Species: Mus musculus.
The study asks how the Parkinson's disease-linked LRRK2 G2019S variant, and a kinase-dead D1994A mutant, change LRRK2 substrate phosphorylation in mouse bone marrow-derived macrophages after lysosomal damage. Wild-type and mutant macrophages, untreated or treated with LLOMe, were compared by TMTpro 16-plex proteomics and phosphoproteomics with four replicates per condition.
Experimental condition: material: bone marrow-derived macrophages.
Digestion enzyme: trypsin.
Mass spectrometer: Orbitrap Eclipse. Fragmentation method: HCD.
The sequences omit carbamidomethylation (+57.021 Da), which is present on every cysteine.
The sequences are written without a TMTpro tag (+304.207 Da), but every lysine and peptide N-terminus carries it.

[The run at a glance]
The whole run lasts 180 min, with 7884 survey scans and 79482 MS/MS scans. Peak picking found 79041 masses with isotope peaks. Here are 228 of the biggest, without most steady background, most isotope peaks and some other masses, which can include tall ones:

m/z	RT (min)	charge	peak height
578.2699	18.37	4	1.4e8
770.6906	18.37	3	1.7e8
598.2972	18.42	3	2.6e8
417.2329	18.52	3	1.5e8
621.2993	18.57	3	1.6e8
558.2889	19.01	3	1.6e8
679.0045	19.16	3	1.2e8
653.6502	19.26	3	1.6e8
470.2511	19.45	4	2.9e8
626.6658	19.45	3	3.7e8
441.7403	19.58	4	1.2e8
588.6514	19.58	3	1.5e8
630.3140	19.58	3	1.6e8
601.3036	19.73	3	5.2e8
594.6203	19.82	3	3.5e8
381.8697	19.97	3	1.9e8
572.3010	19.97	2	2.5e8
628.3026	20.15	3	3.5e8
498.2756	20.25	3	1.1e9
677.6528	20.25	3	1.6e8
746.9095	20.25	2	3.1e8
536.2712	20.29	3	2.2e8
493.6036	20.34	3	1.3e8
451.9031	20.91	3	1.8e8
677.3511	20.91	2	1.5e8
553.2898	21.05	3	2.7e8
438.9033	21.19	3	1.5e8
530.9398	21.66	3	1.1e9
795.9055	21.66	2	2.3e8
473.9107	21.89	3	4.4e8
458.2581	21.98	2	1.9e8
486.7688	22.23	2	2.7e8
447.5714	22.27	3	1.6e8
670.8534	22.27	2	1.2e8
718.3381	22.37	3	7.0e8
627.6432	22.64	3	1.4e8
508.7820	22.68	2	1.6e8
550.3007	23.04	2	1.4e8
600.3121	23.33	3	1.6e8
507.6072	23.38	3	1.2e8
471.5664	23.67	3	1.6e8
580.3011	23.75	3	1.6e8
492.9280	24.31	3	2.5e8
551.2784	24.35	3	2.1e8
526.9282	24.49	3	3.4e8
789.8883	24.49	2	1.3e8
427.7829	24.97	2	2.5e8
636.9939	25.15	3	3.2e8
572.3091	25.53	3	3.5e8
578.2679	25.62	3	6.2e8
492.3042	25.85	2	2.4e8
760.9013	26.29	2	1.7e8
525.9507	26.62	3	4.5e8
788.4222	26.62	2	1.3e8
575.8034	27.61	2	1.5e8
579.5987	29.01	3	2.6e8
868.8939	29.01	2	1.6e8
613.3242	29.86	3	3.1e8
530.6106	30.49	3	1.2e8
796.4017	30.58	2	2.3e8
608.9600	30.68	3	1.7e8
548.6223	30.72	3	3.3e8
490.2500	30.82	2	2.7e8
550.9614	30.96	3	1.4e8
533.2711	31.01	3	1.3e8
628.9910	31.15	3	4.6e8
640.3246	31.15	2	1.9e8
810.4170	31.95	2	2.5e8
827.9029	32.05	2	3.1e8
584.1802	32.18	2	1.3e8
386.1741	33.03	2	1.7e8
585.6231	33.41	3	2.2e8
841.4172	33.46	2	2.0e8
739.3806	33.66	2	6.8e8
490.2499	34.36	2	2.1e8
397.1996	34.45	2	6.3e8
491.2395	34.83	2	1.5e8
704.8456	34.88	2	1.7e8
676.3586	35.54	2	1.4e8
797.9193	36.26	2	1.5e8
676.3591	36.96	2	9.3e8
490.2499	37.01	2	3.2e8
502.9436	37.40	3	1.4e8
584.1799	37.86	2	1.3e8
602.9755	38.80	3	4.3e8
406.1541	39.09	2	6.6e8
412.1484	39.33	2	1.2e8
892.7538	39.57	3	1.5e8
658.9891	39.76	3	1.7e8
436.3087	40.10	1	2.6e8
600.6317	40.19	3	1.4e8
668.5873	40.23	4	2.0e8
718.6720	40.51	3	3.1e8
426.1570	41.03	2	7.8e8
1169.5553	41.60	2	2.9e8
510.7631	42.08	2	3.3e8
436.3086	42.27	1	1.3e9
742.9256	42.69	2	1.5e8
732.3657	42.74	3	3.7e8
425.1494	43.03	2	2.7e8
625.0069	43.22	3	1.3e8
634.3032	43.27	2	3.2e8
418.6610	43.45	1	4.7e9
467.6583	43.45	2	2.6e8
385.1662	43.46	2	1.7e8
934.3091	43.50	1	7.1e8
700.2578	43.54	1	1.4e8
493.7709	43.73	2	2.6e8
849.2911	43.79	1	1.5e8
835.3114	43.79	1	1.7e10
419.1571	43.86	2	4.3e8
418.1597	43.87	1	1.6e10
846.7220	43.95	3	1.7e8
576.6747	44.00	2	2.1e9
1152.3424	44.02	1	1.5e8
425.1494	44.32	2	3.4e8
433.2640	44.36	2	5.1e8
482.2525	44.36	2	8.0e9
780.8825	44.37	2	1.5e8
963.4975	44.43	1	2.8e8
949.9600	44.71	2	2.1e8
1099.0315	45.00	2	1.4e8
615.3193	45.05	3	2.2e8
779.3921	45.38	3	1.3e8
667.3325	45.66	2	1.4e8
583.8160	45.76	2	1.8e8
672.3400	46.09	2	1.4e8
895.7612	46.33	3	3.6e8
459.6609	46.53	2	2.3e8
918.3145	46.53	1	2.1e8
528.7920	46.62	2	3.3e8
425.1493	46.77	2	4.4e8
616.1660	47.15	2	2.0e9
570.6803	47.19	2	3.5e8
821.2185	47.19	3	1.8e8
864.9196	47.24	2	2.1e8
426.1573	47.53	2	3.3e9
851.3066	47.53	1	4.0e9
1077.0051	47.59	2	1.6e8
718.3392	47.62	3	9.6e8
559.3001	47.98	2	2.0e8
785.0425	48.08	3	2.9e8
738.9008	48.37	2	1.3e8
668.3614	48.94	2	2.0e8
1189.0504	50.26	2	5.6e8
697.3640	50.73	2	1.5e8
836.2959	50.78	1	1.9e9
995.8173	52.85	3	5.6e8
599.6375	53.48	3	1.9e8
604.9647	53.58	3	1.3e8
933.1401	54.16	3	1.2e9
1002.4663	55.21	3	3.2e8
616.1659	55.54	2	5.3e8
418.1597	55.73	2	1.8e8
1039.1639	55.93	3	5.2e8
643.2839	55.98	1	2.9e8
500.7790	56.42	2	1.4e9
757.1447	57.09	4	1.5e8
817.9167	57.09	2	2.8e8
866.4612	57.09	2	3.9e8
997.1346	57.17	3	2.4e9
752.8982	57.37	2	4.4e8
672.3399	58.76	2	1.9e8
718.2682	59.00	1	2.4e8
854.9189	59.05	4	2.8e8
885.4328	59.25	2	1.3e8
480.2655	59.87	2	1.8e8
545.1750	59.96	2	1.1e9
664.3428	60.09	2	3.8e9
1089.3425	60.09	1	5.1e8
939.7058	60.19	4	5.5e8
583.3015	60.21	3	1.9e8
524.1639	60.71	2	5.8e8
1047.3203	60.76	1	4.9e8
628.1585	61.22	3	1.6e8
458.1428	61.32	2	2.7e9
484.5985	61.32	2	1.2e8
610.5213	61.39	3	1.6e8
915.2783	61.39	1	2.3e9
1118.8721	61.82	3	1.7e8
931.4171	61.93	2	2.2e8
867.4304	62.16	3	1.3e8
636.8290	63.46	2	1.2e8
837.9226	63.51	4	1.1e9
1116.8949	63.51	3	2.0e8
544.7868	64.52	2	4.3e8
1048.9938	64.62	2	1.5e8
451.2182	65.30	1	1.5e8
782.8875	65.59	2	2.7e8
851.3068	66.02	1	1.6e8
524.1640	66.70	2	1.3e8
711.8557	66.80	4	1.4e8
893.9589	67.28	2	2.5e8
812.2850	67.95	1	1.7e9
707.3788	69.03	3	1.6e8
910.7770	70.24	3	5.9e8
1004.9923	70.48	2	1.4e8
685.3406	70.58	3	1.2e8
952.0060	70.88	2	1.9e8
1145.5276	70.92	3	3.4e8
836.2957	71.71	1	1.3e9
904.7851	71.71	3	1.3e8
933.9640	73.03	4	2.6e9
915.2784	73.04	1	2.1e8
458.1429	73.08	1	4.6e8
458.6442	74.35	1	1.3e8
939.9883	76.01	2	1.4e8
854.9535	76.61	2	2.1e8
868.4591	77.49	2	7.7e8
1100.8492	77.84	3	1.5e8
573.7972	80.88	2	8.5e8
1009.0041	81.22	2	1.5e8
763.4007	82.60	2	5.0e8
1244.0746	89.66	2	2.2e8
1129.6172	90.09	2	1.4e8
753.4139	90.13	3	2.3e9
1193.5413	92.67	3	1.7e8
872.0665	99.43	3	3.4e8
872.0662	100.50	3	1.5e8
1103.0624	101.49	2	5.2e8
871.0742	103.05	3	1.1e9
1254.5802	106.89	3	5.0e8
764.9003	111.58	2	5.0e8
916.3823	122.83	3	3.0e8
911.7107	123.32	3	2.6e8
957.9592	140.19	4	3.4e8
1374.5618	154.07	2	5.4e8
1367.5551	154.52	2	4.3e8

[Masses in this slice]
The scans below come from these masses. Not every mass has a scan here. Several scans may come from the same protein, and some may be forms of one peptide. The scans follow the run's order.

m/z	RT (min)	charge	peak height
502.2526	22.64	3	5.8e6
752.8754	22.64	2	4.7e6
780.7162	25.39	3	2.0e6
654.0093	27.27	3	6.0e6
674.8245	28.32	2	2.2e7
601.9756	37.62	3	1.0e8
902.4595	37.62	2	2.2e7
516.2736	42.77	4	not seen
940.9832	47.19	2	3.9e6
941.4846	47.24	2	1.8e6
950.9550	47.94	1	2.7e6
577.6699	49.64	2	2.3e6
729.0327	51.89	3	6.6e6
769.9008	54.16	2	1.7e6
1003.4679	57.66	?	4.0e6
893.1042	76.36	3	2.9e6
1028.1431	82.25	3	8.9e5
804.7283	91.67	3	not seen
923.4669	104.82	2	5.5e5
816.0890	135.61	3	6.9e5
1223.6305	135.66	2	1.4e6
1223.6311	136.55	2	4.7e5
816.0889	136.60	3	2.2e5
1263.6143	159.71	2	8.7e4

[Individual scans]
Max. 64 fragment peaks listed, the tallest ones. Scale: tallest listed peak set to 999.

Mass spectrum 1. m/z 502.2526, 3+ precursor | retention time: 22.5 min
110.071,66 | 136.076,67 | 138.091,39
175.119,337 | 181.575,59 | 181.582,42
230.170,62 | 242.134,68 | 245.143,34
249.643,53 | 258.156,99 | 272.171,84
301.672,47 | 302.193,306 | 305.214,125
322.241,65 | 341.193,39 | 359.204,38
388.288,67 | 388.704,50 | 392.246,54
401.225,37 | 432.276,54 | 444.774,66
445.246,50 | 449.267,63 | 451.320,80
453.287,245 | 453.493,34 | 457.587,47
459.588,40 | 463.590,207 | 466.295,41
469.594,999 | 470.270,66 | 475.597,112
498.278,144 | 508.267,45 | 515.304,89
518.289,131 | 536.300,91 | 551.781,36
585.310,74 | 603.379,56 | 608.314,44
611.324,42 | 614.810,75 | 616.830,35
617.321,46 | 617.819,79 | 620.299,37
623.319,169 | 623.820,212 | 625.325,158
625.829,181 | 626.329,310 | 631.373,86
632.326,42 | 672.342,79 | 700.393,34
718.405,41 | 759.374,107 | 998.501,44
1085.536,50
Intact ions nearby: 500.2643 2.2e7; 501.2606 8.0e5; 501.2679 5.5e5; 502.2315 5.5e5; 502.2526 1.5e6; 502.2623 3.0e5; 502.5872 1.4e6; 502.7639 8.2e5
Interpreted peaks: 175.12 [y1 +R]; 515.30 [y4 +PSR]; 258.16 [y4++]; 301.67 [y5++ +S]; 388.70 [y7++ +SS]; 445.25 [y8++ +I]; 392.25 [b1 +S]; 449.27 [b2 +G]; 401.23 [y3-NH3]; 498.28 [y4-NH3]; 249.64 [y4-NH3++]; 585.31 [y5-NH3]; 672.34 [y6-NH3]; 759.37 [y7-NH3]; 508.27 [y10-H3PO4++]; 518.29 [b3-H3PO4]; 631.37 [b4-H3PO4]; 718.41 [b5-H3PO4]; 616.83 [b10-H3PO4++]; 469.59 [precursor-H3PO4+++]; 341.19 [int. PSR]; 305.21 [cleaved tag]
Suggested sequence: SGS(ph)ISSSPSRR (very high)

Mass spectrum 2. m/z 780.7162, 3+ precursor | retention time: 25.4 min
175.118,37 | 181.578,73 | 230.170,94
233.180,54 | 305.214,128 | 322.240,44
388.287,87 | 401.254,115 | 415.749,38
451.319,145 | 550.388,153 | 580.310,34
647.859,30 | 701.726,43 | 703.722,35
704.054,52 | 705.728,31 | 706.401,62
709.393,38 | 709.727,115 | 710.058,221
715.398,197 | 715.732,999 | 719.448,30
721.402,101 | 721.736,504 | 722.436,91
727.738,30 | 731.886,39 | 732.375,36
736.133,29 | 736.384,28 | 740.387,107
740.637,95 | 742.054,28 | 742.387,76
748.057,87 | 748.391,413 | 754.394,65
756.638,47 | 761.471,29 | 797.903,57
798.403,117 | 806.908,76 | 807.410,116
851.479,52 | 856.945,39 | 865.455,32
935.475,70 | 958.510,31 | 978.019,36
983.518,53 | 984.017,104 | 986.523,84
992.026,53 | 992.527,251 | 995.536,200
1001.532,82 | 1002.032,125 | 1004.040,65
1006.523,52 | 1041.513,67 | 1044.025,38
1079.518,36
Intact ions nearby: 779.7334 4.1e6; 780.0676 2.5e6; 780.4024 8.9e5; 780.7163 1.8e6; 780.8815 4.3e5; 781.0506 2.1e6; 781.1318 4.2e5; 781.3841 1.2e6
Interpreted peaks: 451.32 [y1 +K]; 550.39 [y2 +V]; 722.44 [y4 +GD]; 851.48 [y5 +E]; 761.47 [b4]; 415.75 [b5-H3PO4++]; 748.06 [precursor-H3PO4+++]; 305.21 [cleaved tag]
Suggested sequence: GSRRS(ph)VSAS(ph)HEGDVK (low); or GSRRS(ph)VS(ph)ASHEGDVK (very low); or GSRRSVS(ph)AS(ph)HEGDVK (very low)

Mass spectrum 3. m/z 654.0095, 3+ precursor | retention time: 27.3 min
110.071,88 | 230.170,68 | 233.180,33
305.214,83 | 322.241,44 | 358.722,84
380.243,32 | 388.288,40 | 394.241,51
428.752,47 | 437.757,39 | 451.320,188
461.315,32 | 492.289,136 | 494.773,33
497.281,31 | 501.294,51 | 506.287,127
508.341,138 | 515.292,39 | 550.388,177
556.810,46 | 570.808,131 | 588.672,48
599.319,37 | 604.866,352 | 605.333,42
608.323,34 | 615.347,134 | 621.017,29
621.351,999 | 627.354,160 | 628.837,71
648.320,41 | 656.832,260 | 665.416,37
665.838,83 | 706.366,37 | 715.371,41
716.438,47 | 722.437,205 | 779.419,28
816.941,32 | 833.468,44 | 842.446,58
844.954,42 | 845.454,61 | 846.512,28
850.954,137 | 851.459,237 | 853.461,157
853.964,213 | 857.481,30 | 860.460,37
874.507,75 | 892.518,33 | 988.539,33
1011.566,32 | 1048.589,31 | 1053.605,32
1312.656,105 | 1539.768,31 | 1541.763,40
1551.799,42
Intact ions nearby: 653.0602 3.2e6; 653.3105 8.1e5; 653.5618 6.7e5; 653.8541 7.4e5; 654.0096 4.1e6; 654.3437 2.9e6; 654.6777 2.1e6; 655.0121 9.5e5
Interpreted peaks: 451.32 [y1 +K]; 550.39 [y2 +V]; 665.42 [y3 +D]; 722.44 [y4 +G]; 988.54 [y6 +HE]; 494.77 [y6++]; 461.32 [b1 +R]; 833.47 [y5-H2O]; 608.32 [y9-H3PO4++]; 716.44 [b4-H3PO4]; 358.72 [b4-H3PO4++]; 394.24 [b5-H3PO4++]; 874.51 [b6-H3PO4]; 437.76 [b6-H3PO4++]; 1011.57 [b7-H3PO4]; 506.29 [b7-H3PO4++]; 570.81 [b8-H3PO4++]; 599.32 [b9-H3PO4++]; 1312.66 [b10-H3PO4]; 656.83 [b10-H3PO4++]; 706.37 [b11-H3PO4++]; 621.35 [precursor-H3PO4+++]; 110.07 [imm H]; 305.21 [cleaved tag]
Suggested sequence: RSVS(ph)ASHEGDVK (moderate); or RS(ph)VSASHEGDVK (very low)

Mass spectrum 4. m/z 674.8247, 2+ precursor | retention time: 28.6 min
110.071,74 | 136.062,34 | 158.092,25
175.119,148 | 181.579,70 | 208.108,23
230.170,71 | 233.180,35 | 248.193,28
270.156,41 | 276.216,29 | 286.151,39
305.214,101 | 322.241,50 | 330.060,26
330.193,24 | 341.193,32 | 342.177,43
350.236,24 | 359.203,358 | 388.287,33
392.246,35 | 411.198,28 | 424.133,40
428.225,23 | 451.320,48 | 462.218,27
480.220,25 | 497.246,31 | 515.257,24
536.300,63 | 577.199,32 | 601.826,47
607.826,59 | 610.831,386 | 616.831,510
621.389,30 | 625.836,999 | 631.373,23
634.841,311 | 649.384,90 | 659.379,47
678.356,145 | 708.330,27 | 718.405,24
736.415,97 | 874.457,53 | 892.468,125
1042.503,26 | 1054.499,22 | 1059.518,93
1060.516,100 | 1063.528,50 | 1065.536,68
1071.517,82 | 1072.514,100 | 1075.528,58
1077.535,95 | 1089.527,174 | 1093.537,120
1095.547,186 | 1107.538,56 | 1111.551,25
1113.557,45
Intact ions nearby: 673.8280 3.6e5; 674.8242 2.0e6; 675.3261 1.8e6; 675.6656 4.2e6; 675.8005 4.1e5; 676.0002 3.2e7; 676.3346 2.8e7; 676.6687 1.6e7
Compared with scan 1, the neutral mass is about 156.10 Da lighter. Shared peaks include scan 1's b1 and y1. Shifted by that mass: that scan's y4 to 359.20 (y3 here).
Interpreted peaks: 175.12 [y1 +R]; 359.20 [y3 +PS]; 392.25 [b1 +S]; 536.30 [b3 +GS]; 649.38 [b4 +I]; 736.42 [b5 +S]; 158.09 [y1-NH3]; 341.19 [y3-H2O]; 342.18 [y3-NH3]; 428.23 [y4-H3PO4]; 515.26 [y5-H3PO4]; 631.37 [b4-H2O]; 718.41 [b5-H2O]; 892.47 [b7-H3PO4]; 621.39 [a4]; 625.84 [precursor-H3PO4++]; 305.21 [cleaved tag]
Suggested sequence: SGSISSS(ph)PSR (very high)

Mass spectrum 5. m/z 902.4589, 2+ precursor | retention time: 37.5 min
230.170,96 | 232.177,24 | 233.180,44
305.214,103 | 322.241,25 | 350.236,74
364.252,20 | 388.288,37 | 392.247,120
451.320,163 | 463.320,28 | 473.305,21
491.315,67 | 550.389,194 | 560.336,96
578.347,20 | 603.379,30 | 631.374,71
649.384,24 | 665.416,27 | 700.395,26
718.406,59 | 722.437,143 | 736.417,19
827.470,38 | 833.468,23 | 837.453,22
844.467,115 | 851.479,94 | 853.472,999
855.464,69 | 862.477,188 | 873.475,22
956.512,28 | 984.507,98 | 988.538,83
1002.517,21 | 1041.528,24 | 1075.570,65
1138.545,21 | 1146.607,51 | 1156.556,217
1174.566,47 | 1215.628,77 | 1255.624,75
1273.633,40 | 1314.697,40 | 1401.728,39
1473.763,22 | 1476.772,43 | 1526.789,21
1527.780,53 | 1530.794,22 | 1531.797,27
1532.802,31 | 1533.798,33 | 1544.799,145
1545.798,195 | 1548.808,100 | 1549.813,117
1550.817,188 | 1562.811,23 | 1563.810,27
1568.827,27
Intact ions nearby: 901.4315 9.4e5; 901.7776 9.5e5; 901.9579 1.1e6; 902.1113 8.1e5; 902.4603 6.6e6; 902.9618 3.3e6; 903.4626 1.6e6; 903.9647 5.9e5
Interpreted peaks: 451.32 [y1 +K]; 550.39 [y2 +V]; 665.42 [y3 +D]; 722.44 [y4 +G]; 851.48 [y5 +E]; 988.54 [y6 +H]; 1075.57 [y7 +S]; 1146.61 [y8 +A]; 392.25 [b1 +S]; 491.32 [b2 +V]; 833.47 [y5-H2O]; 1215.63 [y9-H3PO4]; 1314.70 [y10-H3PO4]; 473.31 [b2-H2O]; 560.34 [b3-H3PO4]; 631.37 [b4-H3PO4]; 718.41 [b5-H3PO4]; 855.46 [b6-H3PO4]; 984.51 [b7-H3PO4]; 1041.53 [b8-H3PO4]; 1156.56 [b9-H3PO4]; 1255.62 [b10-H3PO4]; 364.25 [a1]; 463.32 [a2]; 853.47 [precursor-H3PO4++]; 305.21 [cleaved tag]
Suggested sequence: SVS(ph)ASHEGDVK (moderate); or SVSAS(ph)HEGDVK (very low)

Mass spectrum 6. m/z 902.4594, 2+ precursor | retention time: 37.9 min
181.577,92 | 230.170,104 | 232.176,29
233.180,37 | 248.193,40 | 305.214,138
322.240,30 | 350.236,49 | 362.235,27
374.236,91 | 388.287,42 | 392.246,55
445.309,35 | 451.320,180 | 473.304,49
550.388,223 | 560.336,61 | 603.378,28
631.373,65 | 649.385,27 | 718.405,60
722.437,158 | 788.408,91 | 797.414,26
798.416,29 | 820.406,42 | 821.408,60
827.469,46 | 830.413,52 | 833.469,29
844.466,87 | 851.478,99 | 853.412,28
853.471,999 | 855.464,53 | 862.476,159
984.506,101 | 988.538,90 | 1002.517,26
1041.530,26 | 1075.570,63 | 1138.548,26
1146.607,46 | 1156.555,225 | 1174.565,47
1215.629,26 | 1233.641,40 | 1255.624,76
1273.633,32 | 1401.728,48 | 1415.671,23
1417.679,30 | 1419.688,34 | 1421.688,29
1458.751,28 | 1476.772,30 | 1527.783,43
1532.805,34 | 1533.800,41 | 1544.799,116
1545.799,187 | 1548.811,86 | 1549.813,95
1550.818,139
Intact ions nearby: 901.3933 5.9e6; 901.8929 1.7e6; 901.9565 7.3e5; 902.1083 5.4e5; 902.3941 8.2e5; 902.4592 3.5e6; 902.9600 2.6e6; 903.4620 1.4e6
Interpreted peaks: 451.32 [y1 +K]; 550.39 [y2 +V]; 722.44 [y4 +GD]; 851.48 [y5 +E]; 988.54 [y6 +H]; 1075.57 [y7 +S]; 1146.61 [y8 +A]; 1233.64 [y9 +S]; 833.47 [y5-H2O]; 1215.63 [y9-H2O]; 473.30 [b2-H3PO4]; 560.34 [b3-H3PO4]; 631.37 [b4-H3PO4]; 718.41 [b5-H3PO4]; 855.46 [b6-H3PO4]; 984.51 [b7-H3PO4]; 1041.53 [b8-H3PO4]; 1156.56 [b9-H3PO4]; 1255.62 [b10-H3PO4]; 853.47 [precursor-H3PO4++]; 305.21 [cleaved tag]
Suggested sequence: S(ph)VSASHEGDVK (low); or SVS(ph)ASHEGDVK (low)

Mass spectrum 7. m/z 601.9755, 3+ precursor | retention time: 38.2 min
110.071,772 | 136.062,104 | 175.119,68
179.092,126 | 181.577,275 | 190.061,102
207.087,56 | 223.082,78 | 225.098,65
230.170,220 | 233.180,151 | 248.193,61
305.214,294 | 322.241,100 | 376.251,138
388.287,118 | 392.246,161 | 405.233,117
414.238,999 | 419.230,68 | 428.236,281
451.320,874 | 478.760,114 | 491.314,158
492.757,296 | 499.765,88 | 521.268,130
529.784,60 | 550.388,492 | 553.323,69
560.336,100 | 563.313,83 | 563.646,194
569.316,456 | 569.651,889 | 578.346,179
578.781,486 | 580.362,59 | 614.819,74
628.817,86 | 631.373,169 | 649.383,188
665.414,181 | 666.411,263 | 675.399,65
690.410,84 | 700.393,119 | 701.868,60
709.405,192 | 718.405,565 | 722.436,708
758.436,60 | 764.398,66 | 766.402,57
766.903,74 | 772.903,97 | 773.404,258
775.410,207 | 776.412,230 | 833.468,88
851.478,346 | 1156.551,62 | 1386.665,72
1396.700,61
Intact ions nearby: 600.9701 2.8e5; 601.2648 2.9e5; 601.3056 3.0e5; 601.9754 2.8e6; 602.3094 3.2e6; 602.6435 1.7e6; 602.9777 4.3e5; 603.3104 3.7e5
Interpreted peaks: 451.32 [y1 +K]; 550.39 [y2 +V]; 665.41 [y3 +D]; 722.44 [y4 +G]; 851.48 [y5 +E]; 392.25 [b1 +S]; 491.31 [b2 +V]; 578.35 [b3 +S]; 649.38 [b4 +A]; 833.47 [y5-H2O]; 560.34 [b3-H2O]; 631.37 [b4-H2O]; 718.41 [b5-H3PO4]; 428.24 [b6-H3PO4++]; 492.76 [b7-H3PO4++]; 521.27 [b8-H3PO4++]; 1156.55 [b9-H3PO4]; 578.78 [b9-H3PO4++]; 569.32 [precursor-H3PO4+++]; 110.07 [imm H]; 305.21 [cleaved tag]; 569.65 [precursor-H3PO4+++ 13C]
Suggested sequence: SVSAS(ph)HEGDVK (very high)

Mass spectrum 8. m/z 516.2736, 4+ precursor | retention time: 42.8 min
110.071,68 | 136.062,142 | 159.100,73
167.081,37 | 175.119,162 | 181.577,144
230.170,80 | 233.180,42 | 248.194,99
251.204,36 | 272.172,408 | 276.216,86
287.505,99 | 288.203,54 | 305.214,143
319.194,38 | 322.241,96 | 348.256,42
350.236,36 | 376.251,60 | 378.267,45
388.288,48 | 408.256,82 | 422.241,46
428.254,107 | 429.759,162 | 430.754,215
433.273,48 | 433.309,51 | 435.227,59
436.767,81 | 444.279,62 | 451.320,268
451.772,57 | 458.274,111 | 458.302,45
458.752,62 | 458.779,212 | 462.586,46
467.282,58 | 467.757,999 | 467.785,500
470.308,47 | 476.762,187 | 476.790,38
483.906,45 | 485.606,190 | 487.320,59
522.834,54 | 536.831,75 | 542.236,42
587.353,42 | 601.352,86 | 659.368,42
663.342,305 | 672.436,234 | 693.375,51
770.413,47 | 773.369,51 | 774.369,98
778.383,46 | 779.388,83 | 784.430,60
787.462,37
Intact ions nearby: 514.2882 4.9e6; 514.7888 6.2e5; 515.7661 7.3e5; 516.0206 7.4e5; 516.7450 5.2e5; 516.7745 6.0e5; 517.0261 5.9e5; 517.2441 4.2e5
Interpreted peaks: none made
Suggested sequence: unidentified

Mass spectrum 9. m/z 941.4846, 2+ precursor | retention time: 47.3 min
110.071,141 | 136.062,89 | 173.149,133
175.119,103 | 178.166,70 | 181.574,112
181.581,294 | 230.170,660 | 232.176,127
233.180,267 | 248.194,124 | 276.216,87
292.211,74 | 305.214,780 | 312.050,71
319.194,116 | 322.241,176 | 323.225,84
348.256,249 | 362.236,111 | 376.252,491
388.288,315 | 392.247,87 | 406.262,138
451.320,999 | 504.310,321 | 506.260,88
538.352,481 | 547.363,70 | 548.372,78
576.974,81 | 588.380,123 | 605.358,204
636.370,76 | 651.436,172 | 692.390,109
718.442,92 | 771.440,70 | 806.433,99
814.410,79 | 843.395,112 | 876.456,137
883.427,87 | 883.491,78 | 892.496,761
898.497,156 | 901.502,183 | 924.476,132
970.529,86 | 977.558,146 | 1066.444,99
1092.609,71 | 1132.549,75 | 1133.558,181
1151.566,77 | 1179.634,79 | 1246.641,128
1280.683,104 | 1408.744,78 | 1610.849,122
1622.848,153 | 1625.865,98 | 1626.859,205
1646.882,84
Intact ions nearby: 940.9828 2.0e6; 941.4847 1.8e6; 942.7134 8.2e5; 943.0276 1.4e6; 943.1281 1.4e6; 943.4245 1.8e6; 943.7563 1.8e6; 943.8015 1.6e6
Interpreted peaks: 451.32 [y1 +K]; 538.35 [y2 +S]; 651.44 [y3 +I]; 376.25 [b1 +A]; 504.31 [b2 +Q]; 605.36 [b3 +T]; 692.39 [b4 +S]; 806.43 [b5 +N]; 977.56 [y6-H3PO4]; 1132.55 [b8-H3PO4]; 348.26 [a1]; 305.21 [cleaved tag]; 1133.56 [b8-H3PO4 13C]
Suggested sequence: AQTSNS(ph)QEISK selected as M+1 (very high)

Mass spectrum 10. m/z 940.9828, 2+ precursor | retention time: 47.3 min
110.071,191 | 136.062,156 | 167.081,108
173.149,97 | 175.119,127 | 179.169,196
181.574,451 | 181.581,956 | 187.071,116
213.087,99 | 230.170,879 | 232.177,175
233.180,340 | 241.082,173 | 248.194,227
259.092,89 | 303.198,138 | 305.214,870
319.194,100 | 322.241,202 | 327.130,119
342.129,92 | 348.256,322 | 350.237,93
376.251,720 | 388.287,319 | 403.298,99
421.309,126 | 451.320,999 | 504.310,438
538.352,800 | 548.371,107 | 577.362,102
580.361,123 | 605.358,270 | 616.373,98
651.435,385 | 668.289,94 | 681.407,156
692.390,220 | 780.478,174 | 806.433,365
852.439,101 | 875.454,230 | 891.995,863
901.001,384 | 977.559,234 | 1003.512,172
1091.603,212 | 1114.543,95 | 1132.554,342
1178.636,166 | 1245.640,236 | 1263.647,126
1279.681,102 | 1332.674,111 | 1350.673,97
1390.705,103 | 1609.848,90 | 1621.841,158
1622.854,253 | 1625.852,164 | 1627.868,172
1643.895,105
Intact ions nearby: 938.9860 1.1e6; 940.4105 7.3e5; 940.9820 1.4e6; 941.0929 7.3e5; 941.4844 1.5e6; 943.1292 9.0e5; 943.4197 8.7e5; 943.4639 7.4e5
Interpreted peaks: 451.32 [y1 +K]; 538.35 [y2 +S]; 651.44 [y3 +I]; 780.48 [y4 +E]; 376.25 [b1 +A]; 504.31 [b2 +Q]; 605.36 [b3 +T]; 692.39 [b4 +S]; 806.43 [b5 +N]; 977.56 [y6-H3PO4]; 1091.60 [y7-H3PO4]; 1178.64 [y8-H3PO4]; 1279.68 [y9-H3PO4]; 875.45 [b6-H3PO4]; 1003.51 [b7-H3PO4]; 1132.55 [b8-H3PO4]; 1245.64 [b9-H3PO4]; 1332.67 [b10-H3PO4]; 348.26 [a1]; 577.36 [a3]; 892.00 [precursor-H3PO4++]; 305.21 [cleaved tag]
Suggested sequence: AQTSNS(ph)QEISK (very high)

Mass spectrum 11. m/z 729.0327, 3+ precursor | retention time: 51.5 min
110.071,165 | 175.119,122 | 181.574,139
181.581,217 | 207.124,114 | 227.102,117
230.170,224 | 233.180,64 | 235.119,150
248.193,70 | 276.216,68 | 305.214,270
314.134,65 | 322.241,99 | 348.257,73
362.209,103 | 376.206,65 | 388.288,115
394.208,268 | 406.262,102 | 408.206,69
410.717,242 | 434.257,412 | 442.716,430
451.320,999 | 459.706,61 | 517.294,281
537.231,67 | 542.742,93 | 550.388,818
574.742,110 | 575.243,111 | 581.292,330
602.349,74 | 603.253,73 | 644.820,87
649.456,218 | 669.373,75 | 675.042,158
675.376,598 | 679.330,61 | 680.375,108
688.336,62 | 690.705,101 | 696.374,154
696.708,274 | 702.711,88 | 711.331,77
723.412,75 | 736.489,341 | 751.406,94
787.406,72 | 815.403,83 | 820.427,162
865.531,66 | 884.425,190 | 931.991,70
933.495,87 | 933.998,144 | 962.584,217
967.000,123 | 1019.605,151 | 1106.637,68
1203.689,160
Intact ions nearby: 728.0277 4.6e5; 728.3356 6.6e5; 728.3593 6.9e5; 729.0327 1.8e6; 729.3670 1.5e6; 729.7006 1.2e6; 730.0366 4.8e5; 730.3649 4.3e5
Interpreted peaks: 451.32 [y1 +K]; 550.39 [y2 +V]; 649.46 [y3 +V]; 736.49 [y4 +S]; 865.53 [y5 +E]; 962.58 [y6 +P]; 1019.61 [y7 +G]; 1106.64 [y8 +S]; 1203.69 [y9 +P]; 602.35 [y9++]; 434.26 [b1 +E]; 581.29 [b2 +M(ox)]; 815.40 [b4 +PH]; 408.21 [b4++]; 517.29 [b2-CH4SO]; 751.41 [b4-CH4SO]; 884.43 [b5-H3PO4]; 442.72 [b5-H3PO4++]; 574.74 [b7-H2O++]; 603.25 [b8-H2O++]; 406.26 [a1]; 787.41 [a4]; 696.37 [precursor-H3PO4+++]; 207.12 [int. PH-CO]; 227.10 [int. PE]; 235.12 [int. PH]; 314.13 [int. PES]; 110.07 [imm H]; 305.21 [cleaved tag]; 575.24 [b7-H2O++ 13C]; 696.71 [precursor-H3PO4+++ 13C]
Suggested sequence: EM(ox)PHS(ph)PSGPESVVK (very high)

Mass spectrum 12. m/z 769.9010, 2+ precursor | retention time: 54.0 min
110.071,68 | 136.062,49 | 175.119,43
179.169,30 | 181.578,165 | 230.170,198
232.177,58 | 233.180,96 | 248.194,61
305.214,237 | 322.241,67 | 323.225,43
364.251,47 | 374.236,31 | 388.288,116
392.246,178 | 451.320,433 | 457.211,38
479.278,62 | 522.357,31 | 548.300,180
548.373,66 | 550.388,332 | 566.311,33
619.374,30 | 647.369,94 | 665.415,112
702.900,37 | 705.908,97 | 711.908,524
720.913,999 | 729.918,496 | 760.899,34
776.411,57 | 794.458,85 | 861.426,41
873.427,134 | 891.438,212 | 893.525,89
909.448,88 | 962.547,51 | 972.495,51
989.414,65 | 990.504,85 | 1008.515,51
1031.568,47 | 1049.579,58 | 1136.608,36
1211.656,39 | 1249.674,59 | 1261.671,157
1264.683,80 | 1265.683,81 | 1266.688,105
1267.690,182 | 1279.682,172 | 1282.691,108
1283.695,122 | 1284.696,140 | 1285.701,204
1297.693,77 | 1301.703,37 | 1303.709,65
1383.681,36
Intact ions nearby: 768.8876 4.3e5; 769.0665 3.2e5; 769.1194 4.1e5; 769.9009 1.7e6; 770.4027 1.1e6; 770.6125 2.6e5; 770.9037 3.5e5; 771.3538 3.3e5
Interpreted peaks: 451.32 [y1 +K]; 550.39 [y2 +V]; 665.42 [y3 +D]; 794.46 [y4 +E]; 893.53 [y5 +V]; 392.25 [b1 +S]; 479.28 [b2 +S]; 989.41 [b6]; 962.55 [y6-H3PO4]; 1049.58 [y7-H3PO4]; 548.30 [b3-H3PO4]; 647.37 [b4-H3PO4]; 776.41 [b5-H3PO4]; 891.44 [b6-H3PO4]; 990.50 [b7-H3PO4]; 364.25 [a1]; 720.91 [precursor-H3PO4++]; 760.90 [precursor-H2O++]; 305.21 [cleaved tag]
Suggested sequence: SSS(ph)VEDVK (very high)

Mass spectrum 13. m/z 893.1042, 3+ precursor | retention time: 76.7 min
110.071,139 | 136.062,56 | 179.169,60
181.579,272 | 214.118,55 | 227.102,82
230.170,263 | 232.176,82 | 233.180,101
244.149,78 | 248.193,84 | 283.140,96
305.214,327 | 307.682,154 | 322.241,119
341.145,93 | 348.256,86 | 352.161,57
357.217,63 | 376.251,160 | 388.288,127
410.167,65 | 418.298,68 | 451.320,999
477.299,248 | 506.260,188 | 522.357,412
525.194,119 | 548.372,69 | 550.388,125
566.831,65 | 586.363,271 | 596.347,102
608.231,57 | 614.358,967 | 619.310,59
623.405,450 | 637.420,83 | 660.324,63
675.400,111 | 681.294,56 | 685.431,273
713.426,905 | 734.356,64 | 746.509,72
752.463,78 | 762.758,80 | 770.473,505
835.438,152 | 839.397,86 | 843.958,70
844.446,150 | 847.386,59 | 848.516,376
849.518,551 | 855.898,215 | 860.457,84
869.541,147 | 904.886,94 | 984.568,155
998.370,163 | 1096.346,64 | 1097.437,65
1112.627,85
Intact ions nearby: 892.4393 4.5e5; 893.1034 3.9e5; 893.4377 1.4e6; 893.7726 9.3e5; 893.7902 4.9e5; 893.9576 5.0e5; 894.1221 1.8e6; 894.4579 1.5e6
Interpreted peaks: 451.32 [y1 +K]; 522.36 [y2 +A]; 623.41 [y3 +T]; 770.47 [y4 +F]; 869.54 [y5 +V]; 984.57 [y6 +D]; 1112.63 [y7 +Q]; 376.25 [b1 +A]; 477.30 [b2 +T]; 614.36 [b3 +H]; 307.68 [b3++]; 713.43 [b4 +V]; 357.22 [b4++]; 904.89 [b13++]; 752.46 [y4-H2O]; 596.35 [b3-H2O]; 619.31 [b9-H3PO4++]; 734.36 [b11-H3PO4++]; 855.90 [b13-H3PO4++]; 348.26 [a1]; 586.36 [a3]; 685.43 [a4]; 227.10 [int. PE]; 341.15 [int. PEN]; 110.07 [imm H]; 305.21 [cleaved tag]
Suggested sequence: ATHVPENS(ph)DTEQDVFTAK (high)

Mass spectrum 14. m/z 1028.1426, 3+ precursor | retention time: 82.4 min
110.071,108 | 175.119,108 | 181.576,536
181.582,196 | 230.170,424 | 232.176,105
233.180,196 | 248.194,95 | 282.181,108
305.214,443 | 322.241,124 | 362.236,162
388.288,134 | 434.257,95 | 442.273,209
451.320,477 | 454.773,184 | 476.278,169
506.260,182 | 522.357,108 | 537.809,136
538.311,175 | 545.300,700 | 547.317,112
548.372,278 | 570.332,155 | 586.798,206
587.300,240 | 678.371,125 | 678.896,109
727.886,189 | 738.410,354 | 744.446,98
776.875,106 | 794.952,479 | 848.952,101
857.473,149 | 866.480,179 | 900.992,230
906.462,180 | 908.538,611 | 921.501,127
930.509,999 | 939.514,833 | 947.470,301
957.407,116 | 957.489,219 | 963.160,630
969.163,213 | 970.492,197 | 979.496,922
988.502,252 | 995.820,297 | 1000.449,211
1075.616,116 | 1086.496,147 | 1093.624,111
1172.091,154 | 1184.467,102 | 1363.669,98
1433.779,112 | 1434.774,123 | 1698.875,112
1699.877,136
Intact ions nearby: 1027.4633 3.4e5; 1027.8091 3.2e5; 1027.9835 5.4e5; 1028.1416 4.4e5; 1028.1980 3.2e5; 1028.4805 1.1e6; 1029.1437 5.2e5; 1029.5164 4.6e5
Interpreted peaks: 451.32 [y1 +K]; 522.36 [y2 +A]; 738.41 [y11++]; 794.95 [y12++ +L]; 900.99 [y14++ +PD]; 362.24 [b1 +G]; 476.28 [b2 +N]; 545.30 [b3-H3PO4]; 1184.47 [b8-H3PO4]; 305.21 [cleaved tag]
Suggested sequence: GNS(ph)PSCQS(ph)PDLPGINRGEETAK (moderate); or GNS(ph)PS(ph)CQSPDLPGINRGEETAK (very low)

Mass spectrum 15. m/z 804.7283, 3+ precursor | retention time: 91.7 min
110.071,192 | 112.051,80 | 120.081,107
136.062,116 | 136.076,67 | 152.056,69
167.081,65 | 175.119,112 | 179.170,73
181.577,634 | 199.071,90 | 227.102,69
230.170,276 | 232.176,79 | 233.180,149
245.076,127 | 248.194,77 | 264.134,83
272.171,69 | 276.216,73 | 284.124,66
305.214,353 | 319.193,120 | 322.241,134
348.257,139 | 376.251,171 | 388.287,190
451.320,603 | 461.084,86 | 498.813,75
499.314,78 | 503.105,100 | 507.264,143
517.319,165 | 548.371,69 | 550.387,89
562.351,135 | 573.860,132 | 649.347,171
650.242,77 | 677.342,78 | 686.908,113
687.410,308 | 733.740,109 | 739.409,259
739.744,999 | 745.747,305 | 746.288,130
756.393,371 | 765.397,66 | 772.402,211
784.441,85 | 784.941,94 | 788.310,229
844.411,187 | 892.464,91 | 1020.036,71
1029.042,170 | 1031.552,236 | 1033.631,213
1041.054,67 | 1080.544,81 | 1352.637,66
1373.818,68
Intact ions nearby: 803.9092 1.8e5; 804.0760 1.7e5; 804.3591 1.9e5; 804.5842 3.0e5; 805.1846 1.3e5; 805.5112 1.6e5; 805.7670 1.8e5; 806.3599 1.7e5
Interpreted peaks: 451.32 [y1 +K]; 1033.63 [y6]; 517.32 [y6++]; 573.86 [y7++ +L]; 686.91 [y9++ +PE]; 376.25 [b1 +A]; 649.35 [b4 +TGD]; 348.26 [a1]; 305.21 [cleaved tag]
Suggested sequence: ATGDGS(ph)S(ph)PELPSLERK (high)

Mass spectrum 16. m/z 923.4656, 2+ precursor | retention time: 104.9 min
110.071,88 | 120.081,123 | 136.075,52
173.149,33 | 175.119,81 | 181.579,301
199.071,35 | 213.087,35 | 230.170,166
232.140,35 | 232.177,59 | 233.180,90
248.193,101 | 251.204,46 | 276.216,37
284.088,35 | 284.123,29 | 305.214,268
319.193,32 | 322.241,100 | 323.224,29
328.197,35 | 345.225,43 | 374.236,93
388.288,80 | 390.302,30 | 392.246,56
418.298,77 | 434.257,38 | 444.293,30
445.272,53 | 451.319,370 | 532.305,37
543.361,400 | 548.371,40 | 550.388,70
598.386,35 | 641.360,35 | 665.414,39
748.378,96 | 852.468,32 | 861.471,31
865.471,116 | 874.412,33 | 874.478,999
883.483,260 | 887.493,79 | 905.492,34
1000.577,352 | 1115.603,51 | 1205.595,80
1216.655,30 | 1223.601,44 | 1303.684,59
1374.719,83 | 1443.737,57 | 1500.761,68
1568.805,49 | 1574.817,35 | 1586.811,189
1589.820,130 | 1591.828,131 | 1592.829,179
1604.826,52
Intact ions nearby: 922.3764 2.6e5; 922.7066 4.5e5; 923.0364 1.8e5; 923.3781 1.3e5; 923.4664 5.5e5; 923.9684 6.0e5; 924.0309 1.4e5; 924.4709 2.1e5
Interpreted peaks: 175.12 [y1 +R]; 232.14 [y2 +G]; 345.23 [y3 +L]; 444.29 [y4 +V]; 543.36 [y5 +V]; 887.49 [y9]; 1000.58 [y10 +L]; 1115.60 [y11 +D]; 1216.66 [y12 +T]; 1303.68 [y13 +S]; 1374.72 [y14 +A]; 328.20 [y3-NH3]; 641.36 [y6-NH3]; 445.27 [b2-H3PO4]; 532.31 [b3-H3PO4]; 748.38 [b5-H3PO4]; 1205.60 [b10-H3PO4]; 874.48 [precursor-H3PO4++]; 305.21 [cleaved tag]
Suggested sequence: S(ph)ASTDLGTADVVLGR (very high)

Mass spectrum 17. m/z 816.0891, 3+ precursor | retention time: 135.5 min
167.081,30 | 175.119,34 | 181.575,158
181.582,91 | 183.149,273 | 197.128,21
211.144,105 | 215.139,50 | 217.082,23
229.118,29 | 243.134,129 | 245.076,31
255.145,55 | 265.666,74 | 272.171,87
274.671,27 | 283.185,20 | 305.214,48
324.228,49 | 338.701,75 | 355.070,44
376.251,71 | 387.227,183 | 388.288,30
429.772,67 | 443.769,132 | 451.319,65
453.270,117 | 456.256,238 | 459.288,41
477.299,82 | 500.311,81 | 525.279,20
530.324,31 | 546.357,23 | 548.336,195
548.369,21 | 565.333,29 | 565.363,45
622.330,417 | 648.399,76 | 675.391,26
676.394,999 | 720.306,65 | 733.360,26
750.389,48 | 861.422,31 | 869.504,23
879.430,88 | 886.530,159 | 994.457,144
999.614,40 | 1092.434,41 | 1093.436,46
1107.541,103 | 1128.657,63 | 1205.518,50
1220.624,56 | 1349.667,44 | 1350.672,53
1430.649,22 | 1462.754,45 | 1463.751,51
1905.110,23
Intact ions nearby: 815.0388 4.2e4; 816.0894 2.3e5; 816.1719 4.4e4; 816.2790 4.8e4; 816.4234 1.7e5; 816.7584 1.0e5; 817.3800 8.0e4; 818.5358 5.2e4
Interpreted peaks: 175.12 [y1 +R]; 272.17 [y2 +P]; 456.26 [y4 +PS]; 720.31 [y6 +PS(ph)]; 1092.43 [y9 +DEQ]; 1205.52 [y10 +L]; 376.25 [b1 +A]; 477.30 [b2 +T]; 548.34 [b3 +A]; 676.39 [b4 +Q]; 886.53 [b6 +PI]; 999.61 [b7 +I]; 1128.66 [b8 +E]; 255.15 [y2-NH3]; 525.28 [y5-H3PO4]; 622.33 [y6-H3PO4]; 750.39 [y7-H3PO4]; 879.43 [y8-H3PO4]; 994.46 [y9-H3PO4]; 1107.54 [y10-H3PO4]; 1220.62 [y11-H3PO4]; 1349.67 [y12-H3PO4]; 1462.75 [y13-H3PO4]; 459.29 [b2-H2O]; 530.32 [b3-H2O]; 869.50 [b6-NH3]; 648.40 [a4]; 183.15 [int. PI-CO]; 211.14 [int. PI]; 215.14 [int. IE-CO]; 217.08 [int. DE-CO]; 229.12 [int. LD]; 243.13 [int. IE]; 245.08 [int. DE]; 324.23 [int. PII]; 453.27 [int. PIIE]; 305.21 [cleaved tag]; 1093.44 [y9 13C]; 1350.67 [y12-H3PO4 13C]; 1463.75 [y13-H3PO4 13C]
Suggested sequence: ATAQPIIEILDEQPS(ph)PSPR (very high)

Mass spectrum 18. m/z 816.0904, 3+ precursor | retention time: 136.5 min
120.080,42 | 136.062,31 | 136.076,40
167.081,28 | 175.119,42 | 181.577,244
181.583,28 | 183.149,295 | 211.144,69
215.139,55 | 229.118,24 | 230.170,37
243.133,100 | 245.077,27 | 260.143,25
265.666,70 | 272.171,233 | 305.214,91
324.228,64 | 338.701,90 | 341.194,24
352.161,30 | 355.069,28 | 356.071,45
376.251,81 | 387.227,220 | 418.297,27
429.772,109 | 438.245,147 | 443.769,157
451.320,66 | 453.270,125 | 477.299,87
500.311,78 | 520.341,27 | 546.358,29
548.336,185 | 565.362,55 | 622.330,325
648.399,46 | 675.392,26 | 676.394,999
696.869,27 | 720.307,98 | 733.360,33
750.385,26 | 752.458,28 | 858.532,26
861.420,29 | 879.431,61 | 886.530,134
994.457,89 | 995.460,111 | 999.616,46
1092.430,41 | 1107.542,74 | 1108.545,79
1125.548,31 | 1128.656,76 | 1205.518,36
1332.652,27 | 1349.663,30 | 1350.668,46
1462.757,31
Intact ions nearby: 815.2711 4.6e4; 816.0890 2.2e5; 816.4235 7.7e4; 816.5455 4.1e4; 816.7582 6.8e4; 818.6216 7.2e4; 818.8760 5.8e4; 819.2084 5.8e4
Same precursor as scan 17. A modification may sit on another residue here, which would move the fragments between the two sites. Recurring here: that scan's b6, b7, b8, y1, y2, y6, y9 and y10.
Interpreted peaks: 175.12 [y1 +R]; 272.17 [y2 +P]; 720.31 [y6]; 1092.43 [y9 +DEQ]; 1205.52 [y10 +L]; 376.25 [b1 +A]; 477.30 [b2 +T]; 548.34 [b3 +A]; 676.39 [b4 +Q]; 886.53 [b6 +PI]; 999.62 [b7 +I]; 1128.66 [b8 +E]; 341.19 [y3-H3PO4]; 438.25 [y4-H3PO4]; 622.33 [y6-H3PO4]; 750.39 [y7-H3PO4]; 879.43 [y8-H3PO4]; 994.46 [y9-H3PO4]; 1107.54 [y10-H3PO4]; 1349.66 [y12-H3PO4]; 1462.76 [y13-H3PO4]; 520.34 [a3]; 648.40 [a4]; 858.53 [a6]; 183.15 [int. PI-CO]; 211.14 [int. PI]; 215.14 [int. IE-CO]; 229.12 [int. LD]; 243.13 [int. IE]; 245.08 [int. DE]; 324.23 [int. PII]; 453.27 [int. PIIE]; 305.21 [cleaved tag]; 995.46 [y9-H3PO4 13C]; 1108.55 [y10-H3PO4 13C]; 1350.67 [y12-H3PO4 13C]
Suggested sequence: ATAQPIIEILDEQPSPS(ph)PR (very high)

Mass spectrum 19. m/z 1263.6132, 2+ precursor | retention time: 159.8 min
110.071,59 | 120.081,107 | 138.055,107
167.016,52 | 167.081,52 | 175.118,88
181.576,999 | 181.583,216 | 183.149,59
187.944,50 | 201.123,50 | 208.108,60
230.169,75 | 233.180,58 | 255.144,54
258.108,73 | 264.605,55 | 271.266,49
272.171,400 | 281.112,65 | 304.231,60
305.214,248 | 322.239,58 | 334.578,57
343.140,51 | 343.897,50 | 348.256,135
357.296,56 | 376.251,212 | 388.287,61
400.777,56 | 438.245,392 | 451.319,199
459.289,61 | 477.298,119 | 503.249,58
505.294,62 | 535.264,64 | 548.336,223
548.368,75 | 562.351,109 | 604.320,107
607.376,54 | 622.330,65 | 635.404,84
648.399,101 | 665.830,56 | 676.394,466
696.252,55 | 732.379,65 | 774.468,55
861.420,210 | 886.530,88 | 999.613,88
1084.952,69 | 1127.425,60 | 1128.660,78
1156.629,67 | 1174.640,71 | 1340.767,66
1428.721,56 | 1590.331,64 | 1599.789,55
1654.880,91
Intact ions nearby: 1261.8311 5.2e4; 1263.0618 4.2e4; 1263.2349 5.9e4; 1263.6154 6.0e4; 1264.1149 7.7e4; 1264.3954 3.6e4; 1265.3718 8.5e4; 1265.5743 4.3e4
Relative to scan 18, the neutral mass is about 79.96 Da heavier. Recurring here: scan 18's b2, b3, b4, b6, b7, b8, y1 and y2.
Interpreted peaks: 175.12 [y1 +R]; 272.17 [y2 +P]; 376.25 [b1 +A]; 477.30 [b2 +T]; 548.34 [b3 +A]; 676.39 [b4 +Q]; 886.53 [b6 +PI]; 999.61 [b7 +I]; 1128.66 [b8 +E]; 255.14 [y2-NH3]; 438.25 [y4-H3PO4]; 459.29 [b2-H2O]; 348.26 [a1]; 648.40 [a4]; 305.21 [cleaved tag]
Suggested sequence: ATAQPIIEILDEQPS(ph)PS(ph)PR (very high)

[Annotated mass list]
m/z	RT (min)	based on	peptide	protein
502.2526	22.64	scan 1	SGS(ph)ISSSPSRR	Lbr
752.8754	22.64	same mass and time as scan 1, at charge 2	SGS(ph)ISSSPSRR	Lbr
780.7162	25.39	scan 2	GSRRS(ph)VSAS(ph)HEGDVK (only a guess)	Lbr, if the peptide is right
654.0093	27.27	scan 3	RSVS(ph)ASHEGDVK (site uncertain)	Lbr
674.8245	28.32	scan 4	SGSISSS(ph)PSR	Lbr
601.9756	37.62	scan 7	SVSAS(ph)HEGDVK	Lbr
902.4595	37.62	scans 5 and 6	SVS(ph)ASHEGDVK (site uncertain)	Lbr
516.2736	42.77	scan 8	unlabelled	-
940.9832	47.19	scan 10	AQTSNS(ph)QEISK	Sp110
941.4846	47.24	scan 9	AQTSNS(ph)QEISK selected as M+1	Sp110
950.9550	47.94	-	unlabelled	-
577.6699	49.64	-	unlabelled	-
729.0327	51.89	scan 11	EM(ox)PHS(ph)PSGPESVVK	Sp110
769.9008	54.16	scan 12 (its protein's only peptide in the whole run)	SSS(ph)VEDVK	Ankrd12 (rests on one peptide)
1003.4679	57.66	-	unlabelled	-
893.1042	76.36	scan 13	ATHVPENS(ph)DTEQDVFTAK	Znf106
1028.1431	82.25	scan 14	GNS(ph)PSCQS(ph)PDLPGINRGEETAK (site uncertain)	Znf106
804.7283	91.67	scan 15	ATGDGS(ph)S(ph)PELPSLERK	Znf106
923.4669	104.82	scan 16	S(ph)ASTDLGTADVVLGR	R3hdm2
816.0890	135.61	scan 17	ATAQPIIEILDEQPS(ph)PSPR	Sp110
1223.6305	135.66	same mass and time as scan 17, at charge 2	ATAQPIIEILDEQPS(ph)PSPR	Sp110
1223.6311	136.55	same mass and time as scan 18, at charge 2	ATAQPIIEILDEQPSPS(ph)PR	Sp110
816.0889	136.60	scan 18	ATAQPIIEILDEQPSPS(ph)PR	Sp110
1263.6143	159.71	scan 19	ATAQPIIEILDEQPS(ph)PS(ph)PR	Sp110

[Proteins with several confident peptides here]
- Scans 1, 3, 4, 5, 6 and 7: 4 peptides of Delta(14)-sterol reductase LBR (Lbr, Q3U9G9). These scans cover residues 65-75 and 100-111 of its 626 residues. Scan 2 may belong here too.
- Scans 9, 10, 11, 17, 18 and 19: 3 peptides of Sp110 nuclear body protein (Sp110, Q8BVK9). These scans cover residues 161-179, 210-223 and 317-327 of its 445 residues.
- Scans 13, 14 and 15: 3 peptides of Zinc finger protein 106 (Znf106, O88466). These scans cover residues 1035-1050, 1289-1310 and 1374-1391 of its 1888 residues.